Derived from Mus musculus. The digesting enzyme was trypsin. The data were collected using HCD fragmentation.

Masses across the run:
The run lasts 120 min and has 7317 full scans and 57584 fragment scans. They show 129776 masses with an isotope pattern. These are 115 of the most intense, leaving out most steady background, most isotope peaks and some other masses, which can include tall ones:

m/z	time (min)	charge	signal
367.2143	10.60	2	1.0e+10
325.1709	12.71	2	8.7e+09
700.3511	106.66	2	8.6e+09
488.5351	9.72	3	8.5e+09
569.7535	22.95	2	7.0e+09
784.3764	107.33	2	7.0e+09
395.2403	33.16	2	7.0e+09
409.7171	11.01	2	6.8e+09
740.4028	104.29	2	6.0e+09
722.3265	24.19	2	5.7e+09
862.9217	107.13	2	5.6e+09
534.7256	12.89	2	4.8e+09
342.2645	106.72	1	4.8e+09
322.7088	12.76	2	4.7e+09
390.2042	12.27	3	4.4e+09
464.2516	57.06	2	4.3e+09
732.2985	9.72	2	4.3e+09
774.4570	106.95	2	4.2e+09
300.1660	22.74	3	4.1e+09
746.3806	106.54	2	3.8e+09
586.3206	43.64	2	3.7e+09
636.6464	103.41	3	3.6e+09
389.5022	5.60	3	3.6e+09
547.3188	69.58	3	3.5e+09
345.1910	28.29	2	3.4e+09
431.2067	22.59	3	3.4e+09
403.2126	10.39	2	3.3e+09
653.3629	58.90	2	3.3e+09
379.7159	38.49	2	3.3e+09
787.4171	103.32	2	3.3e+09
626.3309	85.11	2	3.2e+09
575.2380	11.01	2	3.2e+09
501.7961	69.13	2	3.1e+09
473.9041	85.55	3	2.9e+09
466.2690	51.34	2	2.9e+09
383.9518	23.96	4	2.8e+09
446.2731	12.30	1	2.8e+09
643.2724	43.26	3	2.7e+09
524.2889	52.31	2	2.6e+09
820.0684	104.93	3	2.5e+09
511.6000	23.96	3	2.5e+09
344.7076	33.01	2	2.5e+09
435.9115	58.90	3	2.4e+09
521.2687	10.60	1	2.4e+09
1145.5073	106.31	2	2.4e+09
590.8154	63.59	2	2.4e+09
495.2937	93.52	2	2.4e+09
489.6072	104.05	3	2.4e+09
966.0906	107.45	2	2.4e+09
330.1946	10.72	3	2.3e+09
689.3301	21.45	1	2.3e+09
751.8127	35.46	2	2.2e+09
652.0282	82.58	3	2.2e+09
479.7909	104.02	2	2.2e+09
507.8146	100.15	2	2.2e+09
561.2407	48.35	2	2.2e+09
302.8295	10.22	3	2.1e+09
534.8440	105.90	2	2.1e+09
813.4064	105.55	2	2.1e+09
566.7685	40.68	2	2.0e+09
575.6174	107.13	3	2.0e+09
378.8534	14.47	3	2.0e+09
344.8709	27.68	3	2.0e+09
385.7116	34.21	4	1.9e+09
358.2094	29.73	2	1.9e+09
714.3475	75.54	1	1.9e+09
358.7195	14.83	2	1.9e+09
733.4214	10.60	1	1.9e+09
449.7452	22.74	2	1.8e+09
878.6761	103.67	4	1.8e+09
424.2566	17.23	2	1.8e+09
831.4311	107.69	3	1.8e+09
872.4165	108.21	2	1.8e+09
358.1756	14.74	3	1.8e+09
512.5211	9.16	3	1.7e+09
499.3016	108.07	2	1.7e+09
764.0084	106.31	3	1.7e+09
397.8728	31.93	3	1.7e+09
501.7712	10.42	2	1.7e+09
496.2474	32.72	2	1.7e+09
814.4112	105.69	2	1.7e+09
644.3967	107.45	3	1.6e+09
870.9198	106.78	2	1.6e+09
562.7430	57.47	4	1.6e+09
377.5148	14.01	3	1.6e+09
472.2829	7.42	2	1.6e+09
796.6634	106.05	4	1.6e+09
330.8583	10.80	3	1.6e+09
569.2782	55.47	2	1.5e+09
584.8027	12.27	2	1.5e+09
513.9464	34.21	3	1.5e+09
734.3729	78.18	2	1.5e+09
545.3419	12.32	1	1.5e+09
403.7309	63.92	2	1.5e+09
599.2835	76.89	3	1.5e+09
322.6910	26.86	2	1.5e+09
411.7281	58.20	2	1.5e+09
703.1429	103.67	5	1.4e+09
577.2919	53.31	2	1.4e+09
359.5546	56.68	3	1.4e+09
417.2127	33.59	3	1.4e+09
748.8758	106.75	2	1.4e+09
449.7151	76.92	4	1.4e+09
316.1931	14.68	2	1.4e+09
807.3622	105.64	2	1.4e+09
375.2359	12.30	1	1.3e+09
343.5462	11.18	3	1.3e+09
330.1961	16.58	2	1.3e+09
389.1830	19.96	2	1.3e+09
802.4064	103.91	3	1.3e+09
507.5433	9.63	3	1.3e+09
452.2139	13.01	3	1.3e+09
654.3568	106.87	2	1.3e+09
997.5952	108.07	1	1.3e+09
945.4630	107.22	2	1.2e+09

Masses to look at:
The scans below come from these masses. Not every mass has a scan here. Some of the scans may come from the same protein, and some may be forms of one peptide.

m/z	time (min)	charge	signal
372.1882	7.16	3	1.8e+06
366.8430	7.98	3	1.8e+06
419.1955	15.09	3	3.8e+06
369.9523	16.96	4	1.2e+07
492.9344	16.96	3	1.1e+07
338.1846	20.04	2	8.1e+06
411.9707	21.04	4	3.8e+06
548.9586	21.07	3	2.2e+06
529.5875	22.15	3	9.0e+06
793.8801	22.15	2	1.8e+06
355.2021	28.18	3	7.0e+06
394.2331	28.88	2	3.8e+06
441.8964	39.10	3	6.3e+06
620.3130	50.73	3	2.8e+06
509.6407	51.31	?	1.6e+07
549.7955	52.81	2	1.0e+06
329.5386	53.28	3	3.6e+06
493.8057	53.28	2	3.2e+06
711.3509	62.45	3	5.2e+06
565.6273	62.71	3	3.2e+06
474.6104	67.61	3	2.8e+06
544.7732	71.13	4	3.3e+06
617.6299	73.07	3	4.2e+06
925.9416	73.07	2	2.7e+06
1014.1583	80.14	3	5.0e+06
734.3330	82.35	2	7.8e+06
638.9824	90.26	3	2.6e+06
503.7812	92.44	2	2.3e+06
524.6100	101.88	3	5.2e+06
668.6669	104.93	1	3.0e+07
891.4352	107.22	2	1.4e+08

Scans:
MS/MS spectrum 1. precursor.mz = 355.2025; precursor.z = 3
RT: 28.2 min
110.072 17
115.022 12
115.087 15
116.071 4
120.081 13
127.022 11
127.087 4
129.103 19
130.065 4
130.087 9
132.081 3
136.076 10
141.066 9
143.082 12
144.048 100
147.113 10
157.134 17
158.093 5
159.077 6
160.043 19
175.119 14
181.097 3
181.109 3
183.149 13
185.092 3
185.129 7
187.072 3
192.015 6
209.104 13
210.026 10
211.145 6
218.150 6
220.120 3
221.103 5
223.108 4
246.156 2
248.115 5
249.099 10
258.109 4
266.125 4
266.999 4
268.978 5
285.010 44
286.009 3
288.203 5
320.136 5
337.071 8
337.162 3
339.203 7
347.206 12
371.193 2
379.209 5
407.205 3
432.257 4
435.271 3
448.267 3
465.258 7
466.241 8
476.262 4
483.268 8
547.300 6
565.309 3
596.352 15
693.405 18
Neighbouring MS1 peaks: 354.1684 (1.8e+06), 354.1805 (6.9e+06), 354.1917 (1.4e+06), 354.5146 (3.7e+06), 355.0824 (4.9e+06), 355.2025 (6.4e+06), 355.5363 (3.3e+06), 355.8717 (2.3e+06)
Ranking: {"LAADPLQHAK": "99%"}
Protein: Nesprin-2 (Syne2, Q6ZWQ0)
Fragment matches: y1 = 147.113, y2 = 218.150, y4 = 483.268, y5 = 596.352, y6 = 693.405, y6++ = 347.206, b2 = 185.129, b4 = 371.193, y1-H2O = 129.103, y1-NH3 = 130.087, y4-H2O = 465.258, y4-NH3 = 466.241, a2 = 157.134, internal-AAD = 258.109, internal-QHA = 337.162, internal-PLQ = 339.203, internal-LQH = 379.209, internal-PLQH = 476.262, internal-PLQHA = 547.300, imm(H) = 110.072

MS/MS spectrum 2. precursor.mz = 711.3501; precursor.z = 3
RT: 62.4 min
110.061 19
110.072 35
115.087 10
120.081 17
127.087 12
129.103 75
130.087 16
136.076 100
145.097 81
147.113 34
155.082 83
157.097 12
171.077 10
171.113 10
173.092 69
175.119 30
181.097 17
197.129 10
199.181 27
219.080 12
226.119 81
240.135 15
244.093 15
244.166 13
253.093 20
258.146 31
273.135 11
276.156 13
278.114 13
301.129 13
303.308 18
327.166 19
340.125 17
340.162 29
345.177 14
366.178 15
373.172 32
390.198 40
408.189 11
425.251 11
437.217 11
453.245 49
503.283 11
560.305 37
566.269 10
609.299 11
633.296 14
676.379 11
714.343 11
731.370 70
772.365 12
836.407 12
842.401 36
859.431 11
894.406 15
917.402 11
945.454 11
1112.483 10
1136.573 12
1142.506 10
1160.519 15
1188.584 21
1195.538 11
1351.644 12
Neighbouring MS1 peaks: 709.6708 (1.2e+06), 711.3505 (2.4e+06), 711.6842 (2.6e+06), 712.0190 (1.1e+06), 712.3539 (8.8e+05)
Ranking: {"ATATALDHYSELQGNGLNEK": "99%"}
Protein: Nesprin-2 (Syne2, Q6ZWQ0)
Fragment matches: y1 = 147.113, y2 = 276.156, y3 = 390.198, y4 = 503.283, y5 = 560.305, y7 = 731.370, y8 = 859.431, y11 = 1188.584, y12 = 1351.644, b2 = 173.092, b4 = 345.177, b11 = 1160.519, y1-H2O = 129.103, y1-NH3 = 130.087, y2-H2O = 258.146, y3-NH3 = 373.172, y7-NH3 = 714.343, y8-NH3 = 842.401, b2-H2O = 155.082, b3-H2O = 226.119, b4-H2O = 327.166, b11-H2O = 1142.506, a2 = 145.097, internal-GL = 171.113, internal-NE = 244.093, internal-DH = 253.093, internal-HY-CO = 273.135, internal-HY = 301.129, internal-LDH = 366.178, internal-ALDH = 437.217, imm(H) = 110.072, imm(Y) = 136.076

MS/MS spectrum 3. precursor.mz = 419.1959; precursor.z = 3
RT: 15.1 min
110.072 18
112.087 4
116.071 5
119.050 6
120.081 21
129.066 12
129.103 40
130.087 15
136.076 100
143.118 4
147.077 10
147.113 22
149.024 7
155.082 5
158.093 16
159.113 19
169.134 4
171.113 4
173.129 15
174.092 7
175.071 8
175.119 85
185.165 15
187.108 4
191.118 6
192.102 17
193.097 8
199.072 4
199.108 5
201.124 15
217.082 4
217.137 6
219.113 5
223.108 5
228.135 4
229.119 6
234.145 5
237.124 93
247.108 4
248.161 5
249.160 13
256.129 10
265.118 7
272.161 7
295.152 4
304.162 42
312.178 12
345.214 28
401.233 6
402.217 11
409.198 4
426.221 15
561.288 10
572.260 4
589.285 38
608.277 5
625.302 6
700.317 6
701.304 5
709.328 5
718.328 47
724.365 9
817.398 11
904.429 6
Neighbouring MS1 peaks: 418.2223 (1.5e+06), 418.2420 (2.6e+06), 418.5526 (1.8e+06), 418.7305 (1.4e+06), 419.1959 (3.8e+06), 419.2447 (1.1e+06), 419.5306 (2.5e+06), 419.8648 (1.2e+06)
Ranking: {"TYSSVEYNHR": "99%"}
Protein: Pro-cathepsin H (Ctsh, P49935)
Fragment matches: y1 = 175.119, y2 = 312.178, y3 = 426.221, y4 = 589.285, y5 = 718.328, y6 = 817.398, y6++ = 409.198, y7 = 904.429, b2 = 265.118, y1-NH3 = 158.093, y2-NH3 = 295.152, y4-NH3 = 572.260, y5-H2O = 700.317, y5-NH3 = 701.304, b2-H2O = 247.108, a2 = 237.124, internal-SS-CO = 147.077, internal-SV-CO = 159.113, internal-SS = 175.071, internal-SV = 187.108, internal-VE-CO = 201.124, internal-VE = 229.119, imm(H) = 110.072, imm(R-NH3) = 112.087, imm(Y) = 136.076

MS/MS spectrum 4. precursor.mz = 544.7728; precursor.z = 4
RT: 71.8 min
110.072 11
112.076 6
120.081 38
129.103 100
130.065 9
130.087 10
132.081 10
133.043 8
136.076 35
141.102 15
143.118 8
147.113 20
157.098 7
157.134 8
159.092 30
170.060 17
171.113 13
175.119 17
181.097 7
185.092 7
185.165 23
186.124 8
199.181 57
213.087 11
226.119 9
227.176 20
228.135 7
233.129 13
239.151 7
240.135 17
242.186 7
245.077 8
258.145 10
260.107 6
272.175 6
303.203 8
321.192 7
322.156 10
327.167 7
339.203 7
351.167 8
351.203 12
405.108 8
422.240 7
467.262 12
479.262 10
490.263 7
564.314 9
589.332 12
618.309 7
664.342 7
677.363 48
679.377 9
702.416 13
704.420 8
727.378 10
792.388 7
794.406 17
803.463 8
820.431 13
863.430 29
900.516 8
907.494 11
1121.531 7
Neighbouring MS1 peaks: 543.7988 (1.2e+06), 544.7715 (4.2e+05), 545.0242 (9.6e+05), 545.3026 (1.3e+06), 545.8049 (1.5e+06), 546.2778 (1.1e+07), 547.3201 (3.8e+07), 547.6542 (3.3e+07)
Ranking: unassigned
Some peaks fit a peptide that may have been co-isolated: LLADPTGAFGK [z=2] - y1 = 147.113, b2 = 227.176, y3 = 351.203, y4 = 422.240, y5 = 479.262, y7 = 677.363, y8 = 792.388, y9 = 863.430

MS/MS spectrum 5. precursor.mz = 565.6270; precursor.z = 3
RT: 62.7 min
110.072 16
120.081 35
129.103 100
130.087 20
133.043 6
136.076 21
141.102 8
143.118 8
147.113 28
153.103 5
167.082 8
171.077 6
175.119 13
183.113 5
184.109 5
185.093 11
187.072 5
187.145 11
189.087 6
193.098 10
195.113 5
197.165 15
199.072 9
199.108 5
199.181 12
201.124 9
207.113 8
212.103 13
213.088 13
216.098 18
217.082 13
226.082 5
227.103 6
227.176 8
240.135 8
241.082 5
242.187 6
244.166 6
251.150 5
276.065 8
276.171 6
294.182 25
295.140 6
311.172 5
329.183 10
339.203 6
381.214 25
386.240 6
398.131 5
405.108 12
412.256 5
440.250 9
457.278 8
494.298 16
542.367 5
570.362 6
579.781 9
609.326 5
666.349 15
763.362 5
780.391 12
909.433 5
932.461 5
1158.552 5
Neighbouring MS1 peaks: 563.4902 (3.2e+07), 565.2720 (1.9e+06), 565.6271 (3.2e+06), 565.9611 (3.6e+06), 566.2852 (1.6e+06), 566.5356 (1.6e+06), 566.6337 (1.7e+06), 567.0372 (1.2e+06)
Ranking: {"KISQLSEENGDLSFK": "99%"}
Protein: Nuclear mitotic apparatus protein 1 (Numa1, E9Q7G0)
Fragment matches: y1 = 147.113, y2 = 294.182, y3 = 381.214, y4 = 494.298, y5 = 609.326, y6 = 666.349, y7 = 780.391, y8 = 909.433, b2 = 242.187, b4 = 457.278, b5 = 570.362, y1-H2O = 129.103, y1-NH3 = 130.087, y2-H2O = 276.171, y7-NH3 = 763.362, b4-NH3 = 440.250, a5 = 542.367, internal-ISQ-H2O = 311.172, internal-ISQ = 329.183, imm(F) = 120.081

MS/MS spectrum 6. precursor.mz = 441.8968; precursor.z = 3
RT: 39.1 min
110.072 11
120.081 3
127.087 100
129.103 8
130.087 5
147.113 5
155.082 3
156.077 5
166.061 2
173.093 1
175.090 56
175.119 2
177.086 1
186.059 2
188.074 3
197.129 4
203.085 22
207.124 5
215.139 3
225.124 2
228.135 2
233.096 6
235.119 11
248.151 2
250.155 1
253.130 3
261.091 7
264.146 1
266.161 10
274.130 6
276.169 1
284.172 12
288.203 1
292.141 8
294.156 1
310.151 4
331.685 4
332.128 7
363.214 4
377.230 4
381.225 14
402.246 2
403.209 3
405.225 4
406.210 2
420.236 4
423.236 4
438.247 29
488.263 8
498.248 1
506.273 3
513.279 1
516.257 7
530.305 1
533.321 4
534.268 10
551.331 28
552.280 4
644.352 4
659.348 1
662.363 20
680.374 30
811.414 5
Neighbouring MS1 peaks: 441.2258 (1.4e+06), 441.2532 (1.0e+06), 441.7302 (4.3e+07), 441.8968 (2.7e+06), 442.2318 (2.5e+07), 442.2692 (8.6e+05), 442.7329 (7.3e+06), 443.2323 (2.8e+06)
Ranking: {"GLEAIC(cam)EKFTR": "90%"}
Protein: Delta(24)-sterol reductase (Dhcr24, Q8VCH6)
Fragment matches: y1 = 175.119, y2 = 276.169, y3 = 423.236, y4 = 551.331, y5 = 680.374, y3-H2O = 405.225, y3-NH3 = 406.210, y4-H2O = 533.321, y5-H2O = 662.363, y5-H2O++ = 331.685, imm(F) = 120.081

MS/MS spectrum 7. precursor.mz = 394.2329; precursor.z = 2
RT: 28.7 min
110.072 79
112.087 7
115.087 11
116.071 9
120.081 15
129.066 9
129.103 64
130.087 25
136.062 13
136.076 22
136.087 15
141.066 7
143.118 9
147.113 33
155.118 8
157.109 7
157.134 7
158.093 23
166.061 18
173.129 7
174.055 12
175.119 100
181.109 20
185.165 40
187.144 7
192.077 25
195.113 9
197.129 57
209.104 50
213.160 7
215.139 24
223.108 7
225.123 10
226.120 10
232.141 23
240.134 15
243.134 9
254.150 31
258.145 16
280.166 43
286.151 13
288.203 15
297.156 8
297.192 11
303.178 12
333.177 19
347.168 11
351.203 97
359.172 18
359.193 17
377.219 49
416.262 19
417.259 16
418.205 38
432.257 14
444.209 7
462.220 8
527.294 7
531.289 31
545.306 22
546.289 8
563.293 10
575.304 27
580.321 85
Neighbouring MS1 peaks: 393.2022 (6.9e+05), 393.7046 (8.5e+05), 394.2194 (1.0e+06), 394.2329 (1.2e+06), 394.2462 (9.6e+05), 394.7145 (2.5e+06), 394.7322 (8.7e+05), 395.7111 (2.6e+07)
Ranking: {"LVLEGEK": "90%"}
Protein: Nesprin-2 (Syne2, Q6ZWQ0)
Fragment matches: y1 = 147.113, y3 = 333.177, y4 = 462.220, y5 = 575.304, b2 = 213.160, y1-H2O = 129.103, y1-NH3 = 130.087, y2-H2O = 258.145, y4-H2O = 444.209, a2 = 185.165

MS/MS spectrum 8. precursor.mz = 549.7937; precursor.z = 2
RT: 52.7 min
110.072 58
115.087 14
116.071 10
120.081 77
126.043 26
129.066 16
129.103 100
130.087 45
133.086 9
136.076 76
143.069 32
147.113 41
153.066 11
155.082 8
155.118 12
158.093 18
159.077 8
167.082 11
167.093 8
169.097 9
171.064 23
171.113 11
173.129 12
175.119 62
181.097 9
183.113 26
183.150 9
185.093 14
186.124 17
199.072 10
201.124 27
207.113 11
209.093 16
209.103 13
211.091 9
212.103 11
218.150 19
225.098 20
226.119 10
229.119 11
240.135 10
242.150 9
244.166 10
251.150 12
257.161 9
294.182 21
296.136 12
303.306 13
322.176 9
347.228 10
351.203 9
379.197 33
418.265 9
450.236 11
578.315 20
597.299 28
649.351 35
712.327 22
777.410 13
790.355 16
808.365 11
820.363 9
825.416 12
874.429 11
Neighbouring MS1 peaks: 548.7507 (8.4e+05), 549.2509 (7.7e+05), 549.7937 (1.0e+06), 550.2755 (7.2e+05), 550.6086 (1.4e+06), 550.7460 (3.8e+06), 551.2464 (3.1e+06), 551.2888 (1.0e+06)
Ranking: {"(pyro)-QPLGAASGSSLK": "99%"}
Protein: Nuclear receptor coactivator 5 (Ncoa5, Q91W39)
Fragment matches: y1 = 147.113, y3 = 347.228, y6 = 578.315, y7 = 649.351, y9 = 777.410, b2 = 209.093, b3 = 322.176, b4 = 379.197, b5 = 450.236, y1-H2O = 129.103, y1-NH3 = 130.087, a2 = 181.097, a3 = 294.182, a4 = 351.203, internal-LGA = 242.150

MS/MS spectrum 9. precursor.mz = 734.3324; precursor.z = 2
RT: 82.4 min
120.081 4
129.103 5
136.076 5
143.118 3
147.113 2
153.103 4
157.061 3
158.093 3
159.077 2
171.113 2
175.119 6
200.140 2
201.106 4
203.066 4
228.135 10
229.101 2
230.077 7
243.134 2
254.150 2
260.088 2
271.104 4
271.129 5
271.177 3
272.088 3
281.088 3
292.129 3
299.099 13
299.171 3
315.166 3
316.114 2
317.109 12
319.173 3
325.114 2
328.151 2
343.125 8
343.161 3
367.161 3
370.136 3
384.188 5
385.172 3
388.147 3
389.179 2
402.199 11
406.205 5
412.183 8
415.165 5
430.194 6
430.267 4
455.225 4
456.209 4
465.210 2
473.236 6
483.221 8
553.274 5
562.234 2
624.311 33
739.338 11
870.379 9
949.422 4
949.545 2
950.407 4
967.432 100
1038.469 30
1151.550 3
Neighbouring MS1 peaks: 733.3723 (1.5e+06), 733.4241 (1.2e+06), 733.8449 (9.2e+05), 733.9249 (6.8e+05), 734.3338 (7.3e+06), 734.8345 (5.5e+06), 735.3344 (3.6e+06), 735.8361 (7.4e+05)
Ranking: {"SDGGLAPMDAFSGSR": "99%"}
Protein: 5-oxoprolinase (Oplah, Q8K010)
Fragment matches: y1 = 175.119, y3 = 319.173, y4 = 406.205, y5 = 553.274, y6 = 624.311, y7 = 739.338, y8 = 870.379, y9 = 967.432, y10 = 1038.469, y11 = 1151.550, b2 = 203.066, b3 = 260.088, b4 = 317.109, b5 = 430.194, y1-NH3 = 158.093, y4-NH3 = 389.179, y9-H2O = 949.422, y9-NH3 = 950.407, b4-H2O = 299.099, b5-H2O = 412.183, b6-H2O = 483.221, a5 = 402.199, internal-GL-CO = 143.118, internal-GL = 171.113, internal-PM-CO = 201.106, internal-GGL = 228.135, internal-PM = 229.101, internal-DGG = 230.077, internal-FSG = 292.129, internal-GGLA = 299.171, internal-DGGL = 343.161, internal-APMD = 415.165, internal-PMDAF = 562.234, imm(F) = 120.081

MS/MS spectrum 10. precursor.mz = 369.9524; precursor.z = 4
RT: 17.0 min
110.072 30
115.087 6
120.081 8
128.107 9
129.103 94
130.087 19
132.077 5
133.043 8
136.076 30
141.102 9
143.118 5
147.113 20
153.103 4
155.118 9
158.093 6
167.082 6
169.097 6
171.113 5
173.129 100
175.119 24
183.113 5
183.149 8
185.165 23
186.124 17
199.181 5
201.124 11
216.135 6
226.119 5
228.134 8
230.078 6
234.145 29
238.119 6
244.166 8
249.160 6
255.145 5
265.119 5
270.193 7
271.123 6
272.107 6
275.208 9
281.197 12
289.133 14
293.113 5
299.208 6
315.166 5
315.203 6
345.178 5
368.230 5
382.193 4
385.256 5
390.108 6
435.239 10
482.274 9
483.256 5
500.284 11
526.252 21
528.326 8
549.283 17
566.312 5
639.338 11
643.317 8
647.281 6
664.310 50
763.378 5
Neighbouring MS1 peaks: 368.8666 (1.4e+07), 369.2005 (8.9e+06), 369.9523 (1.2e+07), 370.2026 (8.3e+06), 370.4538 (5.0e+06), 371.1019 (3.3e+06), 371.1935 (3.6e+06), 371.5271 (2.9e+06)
Ranking: {"GKINSITVDNC(cam)KK": "99%"}
Protein: Adenylyl cyclase-associated protein 1 (Cap1, P40124)
Fragment matches: y1 = 147.113, y2 = 275.208, y3 = 435.239, y4 = 549.283, y5 = 664.310, y6 = 763.378, y6++ = 382.193, b2 = 186.124, b3 = 299.208, b5 = 500.284, y1-H2O = 129.103, y1-NH3 = 130.087, y5-NH3 = 647.281, b2-NH3 = 169.097, b3-H2O = 281.197, b3-H2O++ = 141.102, b5-H2O = 482.274, b5-NH3 = 483.256, internal-INS = 315.166, internal-DNC(cam) = 390.108, imm(C(cam)) = 133.043

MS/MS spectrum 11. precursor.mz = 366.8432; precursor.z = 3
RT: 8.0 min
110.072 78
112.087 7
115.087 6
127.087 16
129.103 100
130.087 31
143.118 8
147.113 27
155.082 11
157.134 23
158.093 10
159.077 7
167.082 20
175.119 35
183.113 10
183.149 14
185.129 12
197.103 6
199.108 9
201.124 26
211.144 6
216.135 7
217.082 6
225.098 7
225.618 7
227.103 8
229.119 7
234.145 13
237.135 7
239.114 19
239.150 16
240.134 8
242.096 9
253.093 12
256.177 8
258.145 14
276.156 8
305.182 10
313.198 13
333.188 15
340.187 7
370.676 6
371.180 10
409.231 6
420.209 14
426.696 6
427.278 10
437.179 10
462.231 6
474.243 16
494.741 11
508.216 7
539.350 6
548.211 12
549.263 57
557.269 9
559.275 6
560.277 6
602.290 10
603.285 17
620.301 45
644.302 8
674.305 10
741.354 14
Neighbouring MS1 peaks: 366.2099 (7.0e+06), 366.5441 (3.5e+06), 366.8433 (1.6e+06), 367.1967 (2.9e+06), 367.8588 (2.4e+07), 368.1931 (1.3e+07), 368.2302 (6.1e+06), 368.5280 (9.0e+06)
Ranking: {"QMVHEGNQR": "95%"}
Protein: Nesprin-2 (Syne2, Q6ZWQ0)
Fragment matches: y1 = 175.119, y4 = 474.243, y5 = 603.285, y6++ = 370.676, y7++ = 420.209, y1-NH3 = 158.093, b2-H2O = 242.096, imm(H) = 110.072, imm(R-NH3) = 112.087

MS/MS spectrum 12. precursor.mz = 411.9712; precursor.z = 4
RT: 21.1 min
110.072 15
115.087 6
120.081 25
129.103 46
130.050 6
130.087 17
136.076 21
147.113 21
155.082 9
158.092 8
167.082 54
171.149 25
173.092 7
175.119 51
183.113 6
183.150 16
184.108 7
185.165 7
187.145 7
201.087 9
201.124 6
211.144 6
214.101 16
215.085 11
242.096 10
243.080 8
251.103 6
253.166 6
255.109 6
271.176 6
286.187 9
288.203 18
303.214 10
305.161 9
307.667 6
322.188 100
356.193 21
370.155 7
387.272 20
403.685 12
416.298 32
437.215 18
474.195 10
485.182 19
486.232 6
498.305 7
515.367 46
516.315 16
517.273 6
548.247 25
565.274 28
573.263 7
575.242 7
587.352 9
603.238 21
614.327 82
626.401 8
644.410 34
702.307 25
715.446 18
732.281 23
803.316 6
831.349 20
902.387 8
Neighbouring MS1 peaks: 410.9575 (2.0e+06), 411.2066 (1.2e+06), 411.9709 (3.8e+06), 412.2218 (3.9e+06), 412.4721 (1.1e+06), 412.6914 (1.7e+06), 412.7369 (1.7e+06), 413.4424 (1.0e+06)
Ranking: {"VVDRDSEEAEVIRK": "90%"}
Protein: Poly [ADP-ribose] polymerase 1 (Parp1, P11103)
Fragment matches: y1 = 147.113, y2 = 303.214, y3 = 416.298, y4 = 515.367, y5 = 644.410, y6 = 715.446, y1-H2O = 129.103, y1-NH3 = 130.087, y2-NH3 = 286.187, y5-H2O = 626.401, a2 = 171.149

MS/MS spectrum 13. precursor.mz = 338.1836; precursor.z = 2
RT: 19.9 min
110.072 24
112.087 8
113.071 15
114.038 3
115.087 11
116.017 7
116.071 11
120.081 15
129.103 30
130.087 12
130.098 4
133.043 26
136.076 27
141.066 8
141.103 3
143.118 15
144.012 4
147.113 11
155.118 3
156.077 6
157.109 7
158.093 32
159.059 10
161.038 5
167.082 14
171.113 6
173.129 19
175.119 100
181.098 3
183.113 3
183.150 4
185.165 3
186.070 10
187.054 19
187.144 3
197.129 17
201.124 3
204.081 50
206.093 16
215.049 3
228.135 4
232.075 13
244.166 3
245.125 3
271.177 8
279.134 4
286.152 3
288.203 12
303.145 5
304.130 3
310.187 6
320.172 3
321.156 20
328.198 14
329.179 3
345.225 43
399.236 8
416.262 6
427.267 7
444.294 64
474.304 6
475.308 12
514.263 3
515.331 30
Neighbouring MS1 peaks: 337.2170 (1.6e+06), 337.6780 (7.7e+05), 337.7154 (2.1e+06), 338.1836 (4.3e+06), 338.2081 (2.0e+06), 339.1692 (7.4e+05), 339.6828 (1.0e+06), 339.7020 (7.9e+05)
Ranking: no reliable match

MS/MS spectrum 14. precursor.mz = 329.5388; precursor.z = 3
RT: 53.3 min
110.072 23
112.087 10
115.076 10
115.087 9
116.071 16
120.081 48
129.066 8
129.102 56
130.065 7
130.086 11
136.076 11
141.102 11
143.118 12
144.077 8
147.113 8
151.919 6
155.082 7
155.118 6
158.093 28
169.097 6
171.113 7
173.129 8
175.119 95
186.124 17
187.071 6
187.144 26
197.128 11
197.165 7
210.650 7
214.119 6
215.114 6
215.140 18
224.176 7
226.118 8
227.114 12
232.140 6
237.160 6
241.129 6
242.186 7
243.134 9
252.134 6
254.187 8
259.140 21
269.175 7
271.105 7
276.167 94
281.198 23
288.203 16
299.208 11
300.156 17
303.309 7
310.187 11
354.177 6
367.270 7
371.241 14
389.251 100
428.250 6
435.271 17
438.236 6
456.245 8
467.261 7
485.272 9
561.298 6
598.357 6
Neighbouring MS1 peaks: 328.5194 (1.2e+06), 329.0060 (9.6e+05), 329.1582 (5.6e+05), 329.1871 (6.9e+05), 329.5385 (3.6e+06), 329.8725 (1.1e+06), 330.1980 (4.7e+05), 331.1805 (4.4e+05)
Ranking: {"GKLEGLLTR": "99%"}
Protein: 5-oxoprolinase (Oplah, Q8K010)
Fragment matches: y1 = 175.119, y2 = 276.167, y3 = 389.251, b2 = 186.124, b3 = 299.208, b4 = 428.250, b5 = 485.272, b6 = 598.357, y1-NH3 = 158.093, y2-NH3 = 259.140, y3-H2O = 371.241, b2-NH3 = 169.097, b3-H2O = 281.198, b3-H2O++ = 141.102, b5-H2O = 467.261, internal-GL-CO = 143.118, internal-GL = 171.113, internal-EG = 187.071, internal-LT-CO = 187.144, internal-LT-H2O = 197.128, internal-LT = 215.140, internal-KL = 242.186, internal-LE = 243.134, internal-LEG = 300.156, imm(R-NH3) = 112.087

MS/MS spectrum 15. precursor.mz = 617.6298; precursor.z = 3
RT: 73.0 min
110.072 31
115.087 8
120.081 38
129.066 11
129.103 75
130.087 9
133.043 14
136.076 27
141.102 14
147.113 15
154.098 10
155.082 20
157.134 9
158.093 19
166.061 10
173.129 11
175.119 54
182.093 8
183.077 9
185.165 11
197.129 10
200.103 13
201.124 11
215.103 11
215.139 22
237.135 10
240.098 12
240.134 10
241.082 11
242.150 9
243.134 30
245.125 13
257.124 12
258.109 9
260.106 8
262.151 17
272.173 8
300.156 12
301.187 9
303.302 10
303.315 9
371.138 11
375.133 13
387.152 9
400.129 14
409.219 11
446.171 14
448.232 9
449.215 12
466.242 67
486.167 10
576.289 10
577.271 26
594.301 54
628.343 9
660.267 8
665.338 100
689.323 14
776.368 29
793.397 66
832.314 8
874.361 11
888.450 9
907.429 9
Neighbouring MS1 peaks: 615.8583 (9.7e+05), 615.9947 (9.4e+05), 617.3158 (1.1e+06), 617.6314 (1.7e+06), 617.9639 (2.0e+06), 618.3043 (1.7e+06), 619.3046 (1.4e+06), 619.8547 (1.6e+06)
Ranking: {"LEEQC(cam)VDALQAQGFSR": "99%"}
Protein: 5-oxoprolinase (Oplah, Q8K010)
Fragment matches: y1 = 175.119, y2 = 262.151, y3 = 409.219, y4 = 466.242, y5 = 594.301, y6 = 665.338, y7 = 793.397, b2 = 243.134, b5 = 660.267, b7 = 874.361, y1-NH3 = 158.093, y2-NH3 = 245.125, y4-H2O = 448.232, y4-NH3 = 449.215, y5-H2O = 576.289, y5-NH3 = 577.271, y7-NH3 = 776.368, a2 = 215.139, internal-QA = 200.103, internal-VD = 215.103, internal-EQ-H2O = 240.098, internal-LQ = 242.150, internal-AQG = 257.124, internal-EQ = 258.109, internal-C(cam)V = 260.106, internal-DAL = 300.156, internal-C(cam)VD = 375.133, internal-EEQ = 387.152, internal-C(cam)VDA = 446.171, imm(F) = 120.081, imm(C(cam)) = 133.043

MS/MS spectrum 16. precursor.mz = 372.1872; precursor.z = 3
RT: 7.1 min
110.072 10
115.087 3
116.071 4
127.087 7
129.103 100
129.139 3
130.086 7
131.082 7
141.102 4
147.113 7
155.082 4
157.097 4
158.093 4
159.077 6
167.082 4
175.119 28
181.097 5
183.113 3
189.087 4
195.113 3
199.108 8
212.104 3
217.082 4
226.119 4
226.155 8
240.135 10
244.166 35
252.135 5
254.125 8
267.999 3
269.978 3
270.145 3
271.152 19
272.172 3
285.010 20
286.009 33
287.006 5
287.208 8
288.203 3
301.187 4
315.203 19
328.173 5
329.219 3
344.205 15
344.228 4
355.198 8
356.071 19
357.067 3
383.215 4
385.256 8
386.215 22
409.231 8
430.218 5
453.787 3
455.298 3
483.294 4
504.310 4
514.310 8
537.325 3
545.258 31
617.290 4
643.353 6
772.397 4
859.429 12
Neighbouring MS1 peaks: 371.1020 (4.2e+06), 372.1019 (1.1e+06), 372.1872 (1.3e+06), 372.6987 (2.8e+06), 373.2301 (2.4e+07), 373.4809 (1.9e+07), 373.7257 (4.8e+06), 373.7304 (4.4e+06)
Ranking: {"TGPSEEKPNR": "90%"}
Protein: RNA binding motif protein 6 (Rbm6, S4R1W5)
Fragment matches: y1 = 175.119, y3 = 386.215, y4 = 514.310, y5 = 643.353, y6 = 772.397, y7 = 859.429, y7++ = 430.218, b2 = 159.077, y1-NH3 = 158.093, y2-H2O = 271.152, a2 = 131.082

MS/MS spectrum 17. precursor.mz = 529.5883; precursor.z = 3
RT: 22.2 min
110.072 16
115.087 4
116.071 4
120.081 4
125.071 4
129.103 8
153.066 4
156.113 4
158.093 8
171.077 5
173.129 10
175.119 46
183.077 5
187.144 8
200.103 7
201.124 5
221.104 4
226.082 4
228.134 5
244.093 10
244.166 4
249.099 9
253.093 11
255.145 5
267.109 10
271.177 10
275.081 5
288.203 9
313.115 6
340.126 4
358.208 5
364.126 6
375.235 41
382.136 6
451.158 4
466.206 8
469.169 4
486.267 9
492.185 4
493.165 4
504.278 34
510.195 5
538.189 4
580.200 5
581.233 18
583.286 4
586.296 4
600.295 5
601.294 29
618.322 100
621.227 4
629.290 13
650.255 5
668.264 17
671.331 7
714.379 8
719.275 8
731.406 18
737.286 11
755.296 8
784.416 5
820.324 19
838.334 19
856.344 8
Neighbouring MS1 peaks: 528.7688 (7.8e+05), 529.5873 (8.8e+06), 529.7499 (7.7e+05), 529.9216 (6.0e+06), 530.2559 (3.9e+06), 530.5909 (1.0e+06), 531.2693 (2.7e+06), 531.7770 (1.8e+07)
Ranking: {"AQEHDSSTLNESIR": "99%"}
Protein: Protein YIPF6 (Yipf6, Q8BR70)
Fragment matches: y1 = 175.119, y2 = 288.203, y3 = 375.235, y4 = 504.278, y5 = 618.322, y6 = 731.406, b2 = 200.103, b4 = 466.206, b5 = 581.233, b6 = 668.264, b7 = 755.296, b8 = 856.344, y1-NH3 = 158.093, y2-NH3 = 271.177, y3-NH3 = 358.208, y4-H2O = 486.267, y5-NH3 = 601.294, y6-NH3 = 714.379, b2-NH3 = 183.077, b6-H2O = 650.255, b7-H2O = 737.286, b8-H2O = 838.334, internal-SI-CO = 173.129, internal-SI = 201.124, internal-NE-H2O = 226.082, internal-LN = 228.134, internal-NE = 244.093, internal-EH-H2O = 249.099, internal-HD = 253.093, internal-EH = 267.109, internal-HDS = 340.126, internal-EHD-H2O = 364.126, internal-EHD = 382.136, internal-EHDS = 469.169, internal-QEHD = 510.195, imm(H) = 110.072

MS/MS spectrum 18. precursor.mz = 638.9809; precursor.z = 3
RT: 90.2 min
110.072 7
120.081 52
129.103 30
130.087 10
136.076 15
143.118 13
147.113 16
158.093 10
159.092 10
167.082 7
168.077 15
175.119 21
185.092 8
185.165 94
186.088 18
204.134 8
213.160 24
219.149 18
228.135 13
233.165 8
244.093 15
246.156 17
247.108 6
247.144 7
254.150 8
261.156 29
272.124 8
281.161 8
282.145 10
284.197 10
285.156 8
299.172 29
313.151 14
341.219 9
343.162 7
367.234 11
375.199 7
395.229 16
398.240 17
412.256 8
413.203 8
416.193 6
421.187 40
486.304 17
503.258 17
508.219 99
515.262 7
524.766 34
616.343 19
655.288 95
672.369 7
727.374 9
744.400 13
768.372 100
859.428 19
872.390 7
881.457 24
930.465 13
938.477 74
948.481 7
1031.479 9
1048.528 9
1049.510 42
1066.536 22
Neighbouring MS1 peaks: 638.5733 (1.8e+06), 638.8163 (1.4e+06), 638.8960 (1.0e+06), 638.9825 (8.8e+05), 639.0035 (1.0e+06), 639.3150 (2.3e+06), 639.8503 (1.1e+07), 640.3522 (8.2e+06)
Ranking: {"WTQVNQDLADQLQEAR": "90%"}
Protein: Nesprin-2 (Syne2, Q6ZWQ0)
Fragment matches: y1 = 175.119, y2 = 246.156, y3 = 375.199, y4 = 503.258, y5 = 616.343, y6 = 744.400, y7 = 859.428, y8 = 930.465, b3 = 416.193, b4 = 515.262, b7 = 872.390, y1-NH3 = 158.093, y6-NH3 = 727.374, imm(W) = 159.092
Apparently also in the isolation window: LVQGILFSC(cam)GGK [z=2] - y1 = 147.113, y2 = 204.134, b2 = 213.160, y3 = 261.156, b3 = 341.219, b4 = 398.240, y4 = 421.187, y5 = 508.219, y6 = 655.288, y7 = 768.372, y8 = 881.457, y9 = 938.477, y10 = 1066.536

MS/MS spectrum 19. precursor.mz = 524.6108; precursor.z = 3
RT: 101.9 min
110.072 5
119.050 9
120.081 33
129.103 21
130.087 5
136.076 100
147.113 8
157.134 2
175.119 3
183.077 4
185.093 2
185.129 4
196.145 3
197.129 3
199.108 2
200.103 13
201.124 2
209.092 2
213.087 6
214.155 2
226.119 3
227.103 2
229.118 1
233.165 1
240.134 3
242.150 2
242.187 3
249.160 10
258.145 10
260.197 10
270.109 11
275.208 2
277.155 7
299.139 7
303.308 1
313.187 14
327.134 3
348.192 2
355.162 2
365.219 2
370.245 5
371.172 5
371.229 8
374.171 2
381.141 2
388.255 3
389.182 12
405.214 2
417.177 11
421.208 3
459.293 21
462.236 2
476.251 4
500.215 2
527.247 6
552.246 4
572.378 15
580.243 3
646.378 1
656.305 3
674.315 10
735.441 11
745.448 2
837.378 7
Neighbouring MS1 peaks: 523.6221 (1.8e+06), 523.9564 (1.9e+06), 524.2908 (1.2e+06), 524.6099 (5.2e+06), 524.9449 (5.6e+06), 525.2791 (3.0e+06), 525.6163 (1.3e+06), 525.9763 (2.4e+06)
Ranking: {"KEPDGFYYLAQIK": "99%"}
Protein: Uncharacterized protein C11orf16 homolog (D7h11orf16, Q9JJR6)
Fragment matches: y1 = 147.113, y2 = 260.197, y3 = 388.255, y4 = 459.293, y5 = 572.378, y6 = 735.441, b2 = 258.145, b5 = 527.247, b6 = 674.315, b7 = 837.378, y1-H2O = 129.103, y1-NH3 = 130.087, y2-H2O = 242.187, y3-H2O = 370.245, y3-NH3 = 371.229, b2-H2O = 240.134, b4-NH3++ = 227.103, b6-H2O = 656.305, internal-LA-CO = 157.134, internal-PD-CO = 185.093, internal-LA = 185.129, internal-AQ = 200.103, internal-PD = 213.087, internal-QI-CO = 214.155, internal-QI = 242.150, internal-YL-CO = 249.160, internal-PDG = 270.109, internal-YL = 277.155, internal-YY-CO = 299.139, internal-LAQ = 313.187, internal-YY = 327.134, internal-YLA = 348.192, internal-PDGF = 417.177, internal-YLAQ = 476.251, internal-PDGFY = 580.243, imm(F) = 120.081, imm(Y) = 136.076

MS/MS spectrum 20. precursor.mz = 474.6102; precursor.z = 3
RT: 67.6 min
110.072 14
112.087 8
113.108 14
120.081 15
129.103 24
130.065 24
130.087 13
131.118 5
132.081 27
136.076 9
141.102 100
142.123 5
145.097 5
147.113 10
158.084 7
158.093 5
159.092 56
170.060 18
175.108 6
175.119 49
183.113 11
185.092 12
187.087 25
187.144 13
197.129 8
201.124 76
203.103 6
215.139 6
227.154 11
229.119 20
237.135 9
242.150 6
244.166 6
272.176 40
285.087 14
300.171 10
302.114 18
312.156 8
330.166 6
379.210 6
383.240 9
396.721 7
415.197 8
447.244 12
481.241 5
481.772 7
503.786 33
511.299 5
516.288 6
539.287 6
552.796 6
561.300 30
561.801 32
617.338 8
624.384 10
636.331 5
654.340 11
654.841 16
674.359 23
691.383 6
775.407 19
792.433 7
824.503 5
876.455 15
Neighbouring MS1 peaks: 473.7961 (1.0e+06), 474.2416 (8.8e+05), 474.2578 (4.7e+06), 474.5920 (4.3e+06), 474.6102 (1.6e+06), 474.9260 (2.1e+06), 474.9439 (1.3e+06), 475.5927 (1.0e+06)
Ranking: {"IQQVETVLQHVK": "90%"}
Protein: Nesprin-2 (Syne2, Q6ZWQ0)
Fragment matches: y1 = 147.113, y3 = 383.240, y4 = 511.299, y5 = 624.384, y7 = 824.503, b2 = 242.150, y1-H2O = 129.103, y1-NH3 = 130.087, imm(H) = 110.072

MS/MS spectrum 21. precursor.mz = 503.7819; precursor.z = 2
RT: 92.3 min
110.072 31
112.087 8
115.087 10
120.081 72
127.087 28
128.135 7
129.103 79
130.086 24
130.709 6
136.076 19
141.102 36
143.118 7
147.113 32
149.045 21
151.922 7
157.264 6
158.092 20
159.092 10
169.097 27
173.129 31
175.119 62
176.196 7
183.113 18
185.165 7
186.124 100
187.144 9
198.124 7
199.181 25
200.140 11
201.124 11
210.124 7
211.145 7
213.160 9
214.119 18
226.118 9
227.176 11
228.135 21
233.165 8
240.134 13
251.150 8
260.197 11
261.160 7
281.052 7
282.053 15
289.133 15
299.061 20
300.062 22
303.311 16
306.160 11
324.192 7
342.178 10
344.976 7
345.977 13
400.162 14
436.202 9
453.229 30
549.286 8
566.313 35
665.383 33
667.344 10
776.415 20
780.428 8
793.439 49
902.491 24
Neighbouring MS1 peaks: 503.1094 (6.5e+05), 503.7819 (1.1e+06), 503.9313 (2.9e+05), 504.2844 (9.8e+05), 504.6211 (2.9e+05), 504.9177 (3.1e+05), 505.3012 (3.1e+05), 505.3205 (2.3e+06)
Ranking: {"NVQVLFMR": "99%"}
Protein: 5-oxoprolinase (Oplah, Q8K010)
Fragment matches: y1 = 175.119, y2 = 306.160, y3 = 453.229, y4 = 566.313, y5 = 665.383, y6 = 793.439, b2 = 214.119, b3 = 342.178, y1-NH3 = 158.092, y2-NH3 = 289.133, y3-NH3 = 436.202, y4-NH3 = 549.286, y6-NH3 = 776.415, a2 = 186.124, imm(R-NH3) = 112.087, imm(F) = 120.081

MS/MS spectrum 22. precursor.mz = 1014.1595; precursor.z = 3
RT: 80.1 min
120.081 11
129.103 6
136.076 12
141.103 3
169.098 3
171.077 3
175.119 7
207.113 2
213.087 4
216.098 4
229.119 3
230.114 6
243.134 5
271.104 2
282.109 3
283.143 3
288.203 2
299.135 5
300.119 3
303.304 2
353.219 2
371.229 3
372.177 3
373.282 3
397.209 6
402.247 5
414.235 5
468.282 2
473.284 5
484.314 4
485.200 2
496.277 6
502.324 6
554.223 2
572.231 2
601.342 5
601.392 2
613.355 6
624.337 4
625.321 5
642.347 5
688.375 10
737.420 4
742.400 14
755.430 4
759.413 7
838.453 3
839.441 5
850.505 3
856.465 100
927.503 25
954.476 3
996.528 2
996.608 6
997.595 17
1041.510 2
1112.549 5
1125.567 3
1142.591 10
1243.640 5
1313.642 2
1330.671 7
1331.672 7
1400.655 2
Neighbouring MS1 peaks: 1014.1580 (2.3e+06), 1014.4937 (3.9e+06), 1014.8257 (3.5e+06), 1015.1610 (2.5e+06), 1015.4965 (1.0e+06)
Ranking: {"KLELEEPDSANSSFYSTQSAPASQANLR": "99%"}
Protein: Nuclear mitotic apparatus protein 1 (Numa1, E9Q7G0)
Fragment matches: y1 = 175.119, y2 = 288.203, y3 = 402.247, y4 = 473.284, y5 = 601.342, y6 = 688.375, y7 = 759.413, y8 = 856.465, y9 = 927.503, y11 = 1142.591, y12 = 1243.640, y13 = 1330.671, b3 = 371.229, b4 = 484.314, b5 = 613.355, b6 = 742.400, b8 = 954.476, b9 = 1041.510, b10 = 1112.549, b13 = 1400.655, y8-H2O = 838.453, y10-H2O = 996.528, y11-NH3 = 1125.567, b3-H2O = 353.219, internal-AP-CO = 141.103, internal-AP = 169.098, internal-PD = 213.087, internal-QS = 216.098, internal-TQ = 230.114, internal-LE = 243.134, internal-PDS-H2O = 282.109, internal-PDS = 300.119, internal-ELE = 372.177, internal-SSFY = 485.200, internal-PDSANS = 572.231, imm(F) = 120.081, imm(Y) = 136.076, y13 M+1 = 1331.672

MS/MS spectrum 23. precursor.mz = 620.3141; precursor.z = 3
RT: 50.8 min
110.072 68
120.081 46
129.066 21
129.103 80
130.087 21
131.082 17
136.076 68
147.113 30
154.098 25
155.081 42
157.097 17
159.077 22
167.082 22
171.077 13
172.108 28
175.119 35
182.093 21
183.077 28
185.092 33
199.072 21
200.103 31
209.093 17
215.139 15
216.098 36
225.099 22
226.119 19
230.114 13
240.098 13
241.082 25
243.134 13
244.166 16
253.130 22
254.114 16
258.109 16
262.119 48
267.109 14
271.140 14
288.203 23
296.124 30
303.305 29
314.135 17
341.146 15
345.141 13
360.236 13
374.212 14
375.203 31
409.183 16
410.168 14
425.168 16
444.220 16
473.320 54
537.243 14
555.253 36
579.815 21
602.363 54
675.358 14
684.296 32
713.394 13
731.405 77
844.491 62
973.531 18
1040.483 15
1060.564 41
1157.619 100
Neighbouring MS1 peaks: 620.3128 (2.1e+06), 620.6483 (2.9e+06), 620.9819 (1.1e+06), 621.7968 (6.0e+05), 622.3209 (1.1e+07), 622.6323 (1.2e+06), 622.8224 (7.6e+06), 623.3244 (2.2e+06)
Ranking: {"QAASSQEPSELEELRGK": "99%"}
Protein: Nuclear mitotic apparatus protein 1 (Numa1, E9Q7G0)
Fragment matches: y1 = 147.113, y3 = 360.236, y4 = 473.320, y5 = 602.363, y6 = 731.405, y7 = 844.491, y8 = 973.531, y9 = 1060.564, y10 = 1157.619, b2 = 200.103, b3 = 271.140, y1-H2O = 129.103, y1-NH3 = 130.087, y6-H2O = 713.394, b2-H2O = 182.093, b2-NH3 = 183.077, b3-H2O = 253.130, b3-NH3 = 254.114, b4-NH3 = 341.146, b6-H2O = 555.253, b7-H2O = 684.296, a2 = 172.108, internal-AS-CO = 131.082, internal-PS-CO = 157.097, internal-AS = 159.077, internal-PS-H2O = 167.082, internal-PS = 185.092, internal-EL-CO = 215.139, internal-SQ = 216.098, internal-AAS = 230.114, internal-QE-H2O = 240.098, internal-EL = 243.134, internal-QE = 258.109, internal-EPS-H2O = 296.124, internal-EPS = 314.135, internal-SQE = 345.141

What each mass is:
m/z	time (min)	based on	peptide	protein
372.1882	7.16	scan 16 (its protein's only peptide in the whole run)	TGPSEEKPNR	Rbm6 (rests on one peptide)
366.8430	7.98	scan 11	QMVHEGNQR	Syne2
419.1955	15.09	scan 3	TYSSVEYNHR	Ctsh
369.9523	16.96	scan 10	GKINSITVDNC(cam)KK	Cap1
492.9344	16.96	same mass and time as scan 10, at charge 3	GKINSITVDNC(cam)KK	Cap1
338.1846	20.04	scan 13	not assigned	-
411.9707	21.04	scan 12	VVDRDSEEAEVIRK	Parp1
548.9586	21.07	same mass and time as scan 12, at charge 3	VVDRDSEEAEVIRK	Parp1
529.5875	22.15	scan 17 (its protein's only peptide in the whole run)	AQEHDSSTLNESIR	Yipf6 (rests on one peptide)
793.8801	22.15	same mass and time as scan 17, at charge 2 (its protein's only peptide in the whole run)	AQEHDSSTLNESIR	Yipf6 (rests on one peptide)
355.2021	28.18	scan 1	LAADPLQHAK	Syne2
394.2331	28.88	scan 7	LVLEGEK	Syne2
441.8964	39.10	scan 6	GLEAIC(cam)EKFTR	Dhcr24
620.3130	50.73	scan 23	QAASSQEPSELEELRGK	Numa1
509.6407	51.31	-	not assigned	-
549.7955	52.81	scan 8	(pyro)-QPLGAASGSSLK	Ncoa5
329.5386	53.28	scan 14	GKLEGLLTR	Oplah
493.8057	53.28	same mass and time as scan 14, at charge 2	GKLEGLLTR	Oplah
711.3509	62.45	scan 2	ATATALDHYSELQGNGLNEK	Syne2
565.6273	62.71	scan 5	KISQLSEENGDLSFK	Numa1
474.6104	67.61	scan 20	IQQVETVLQHVK	Syne2
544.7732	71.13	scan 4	not assigned	-
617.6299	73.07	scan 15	LEEQC(cam)VDALQAQGFSR	Oplah
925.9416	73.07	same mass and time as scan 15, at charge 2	LEEQC(cam)VDALQAQGFSR	Oplah
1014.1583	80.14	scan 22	KLELEEPDSANSSFYSTQSAPASQANLR	Numa1
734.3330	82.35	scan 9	SDGGLAPMDAFSGSR	Oplah
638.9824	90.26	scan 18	WTQVNQDLADQLQEAR	Syne2
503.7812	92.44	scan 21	NVQVLFMR	Oplah
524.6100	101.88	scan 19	KEPDGFYYLAQIK	D7h11orf16
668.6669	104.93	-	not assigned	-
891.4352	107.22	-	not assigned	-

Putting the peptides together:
- Scans 1, 2, 7, 11, 18 and 20: 6 peptides of Nesprin-2 (Syne2, Q6ZWQ0). These scans cover residues 1881-1892, 2130-2136, 4744-4753, 5352-5367, 5565-5584 and 6204-6212 of its 6874 residues.
- Scans 5, 22 and 23: 3 peptides of Nuclear mitotic apparatus protein 1 (Numa1, E9Q7G0). These scans cover residues 266-282, 310-324 and 1804-1831 of its 2094 residues.
- Scans 9, 14, 15 and 21: 4 peptides of 5-oxoprolinase (Oplah, Q8K010). These scans cover residues 174-182, 262-284 and 554-569 of its 1288 residues.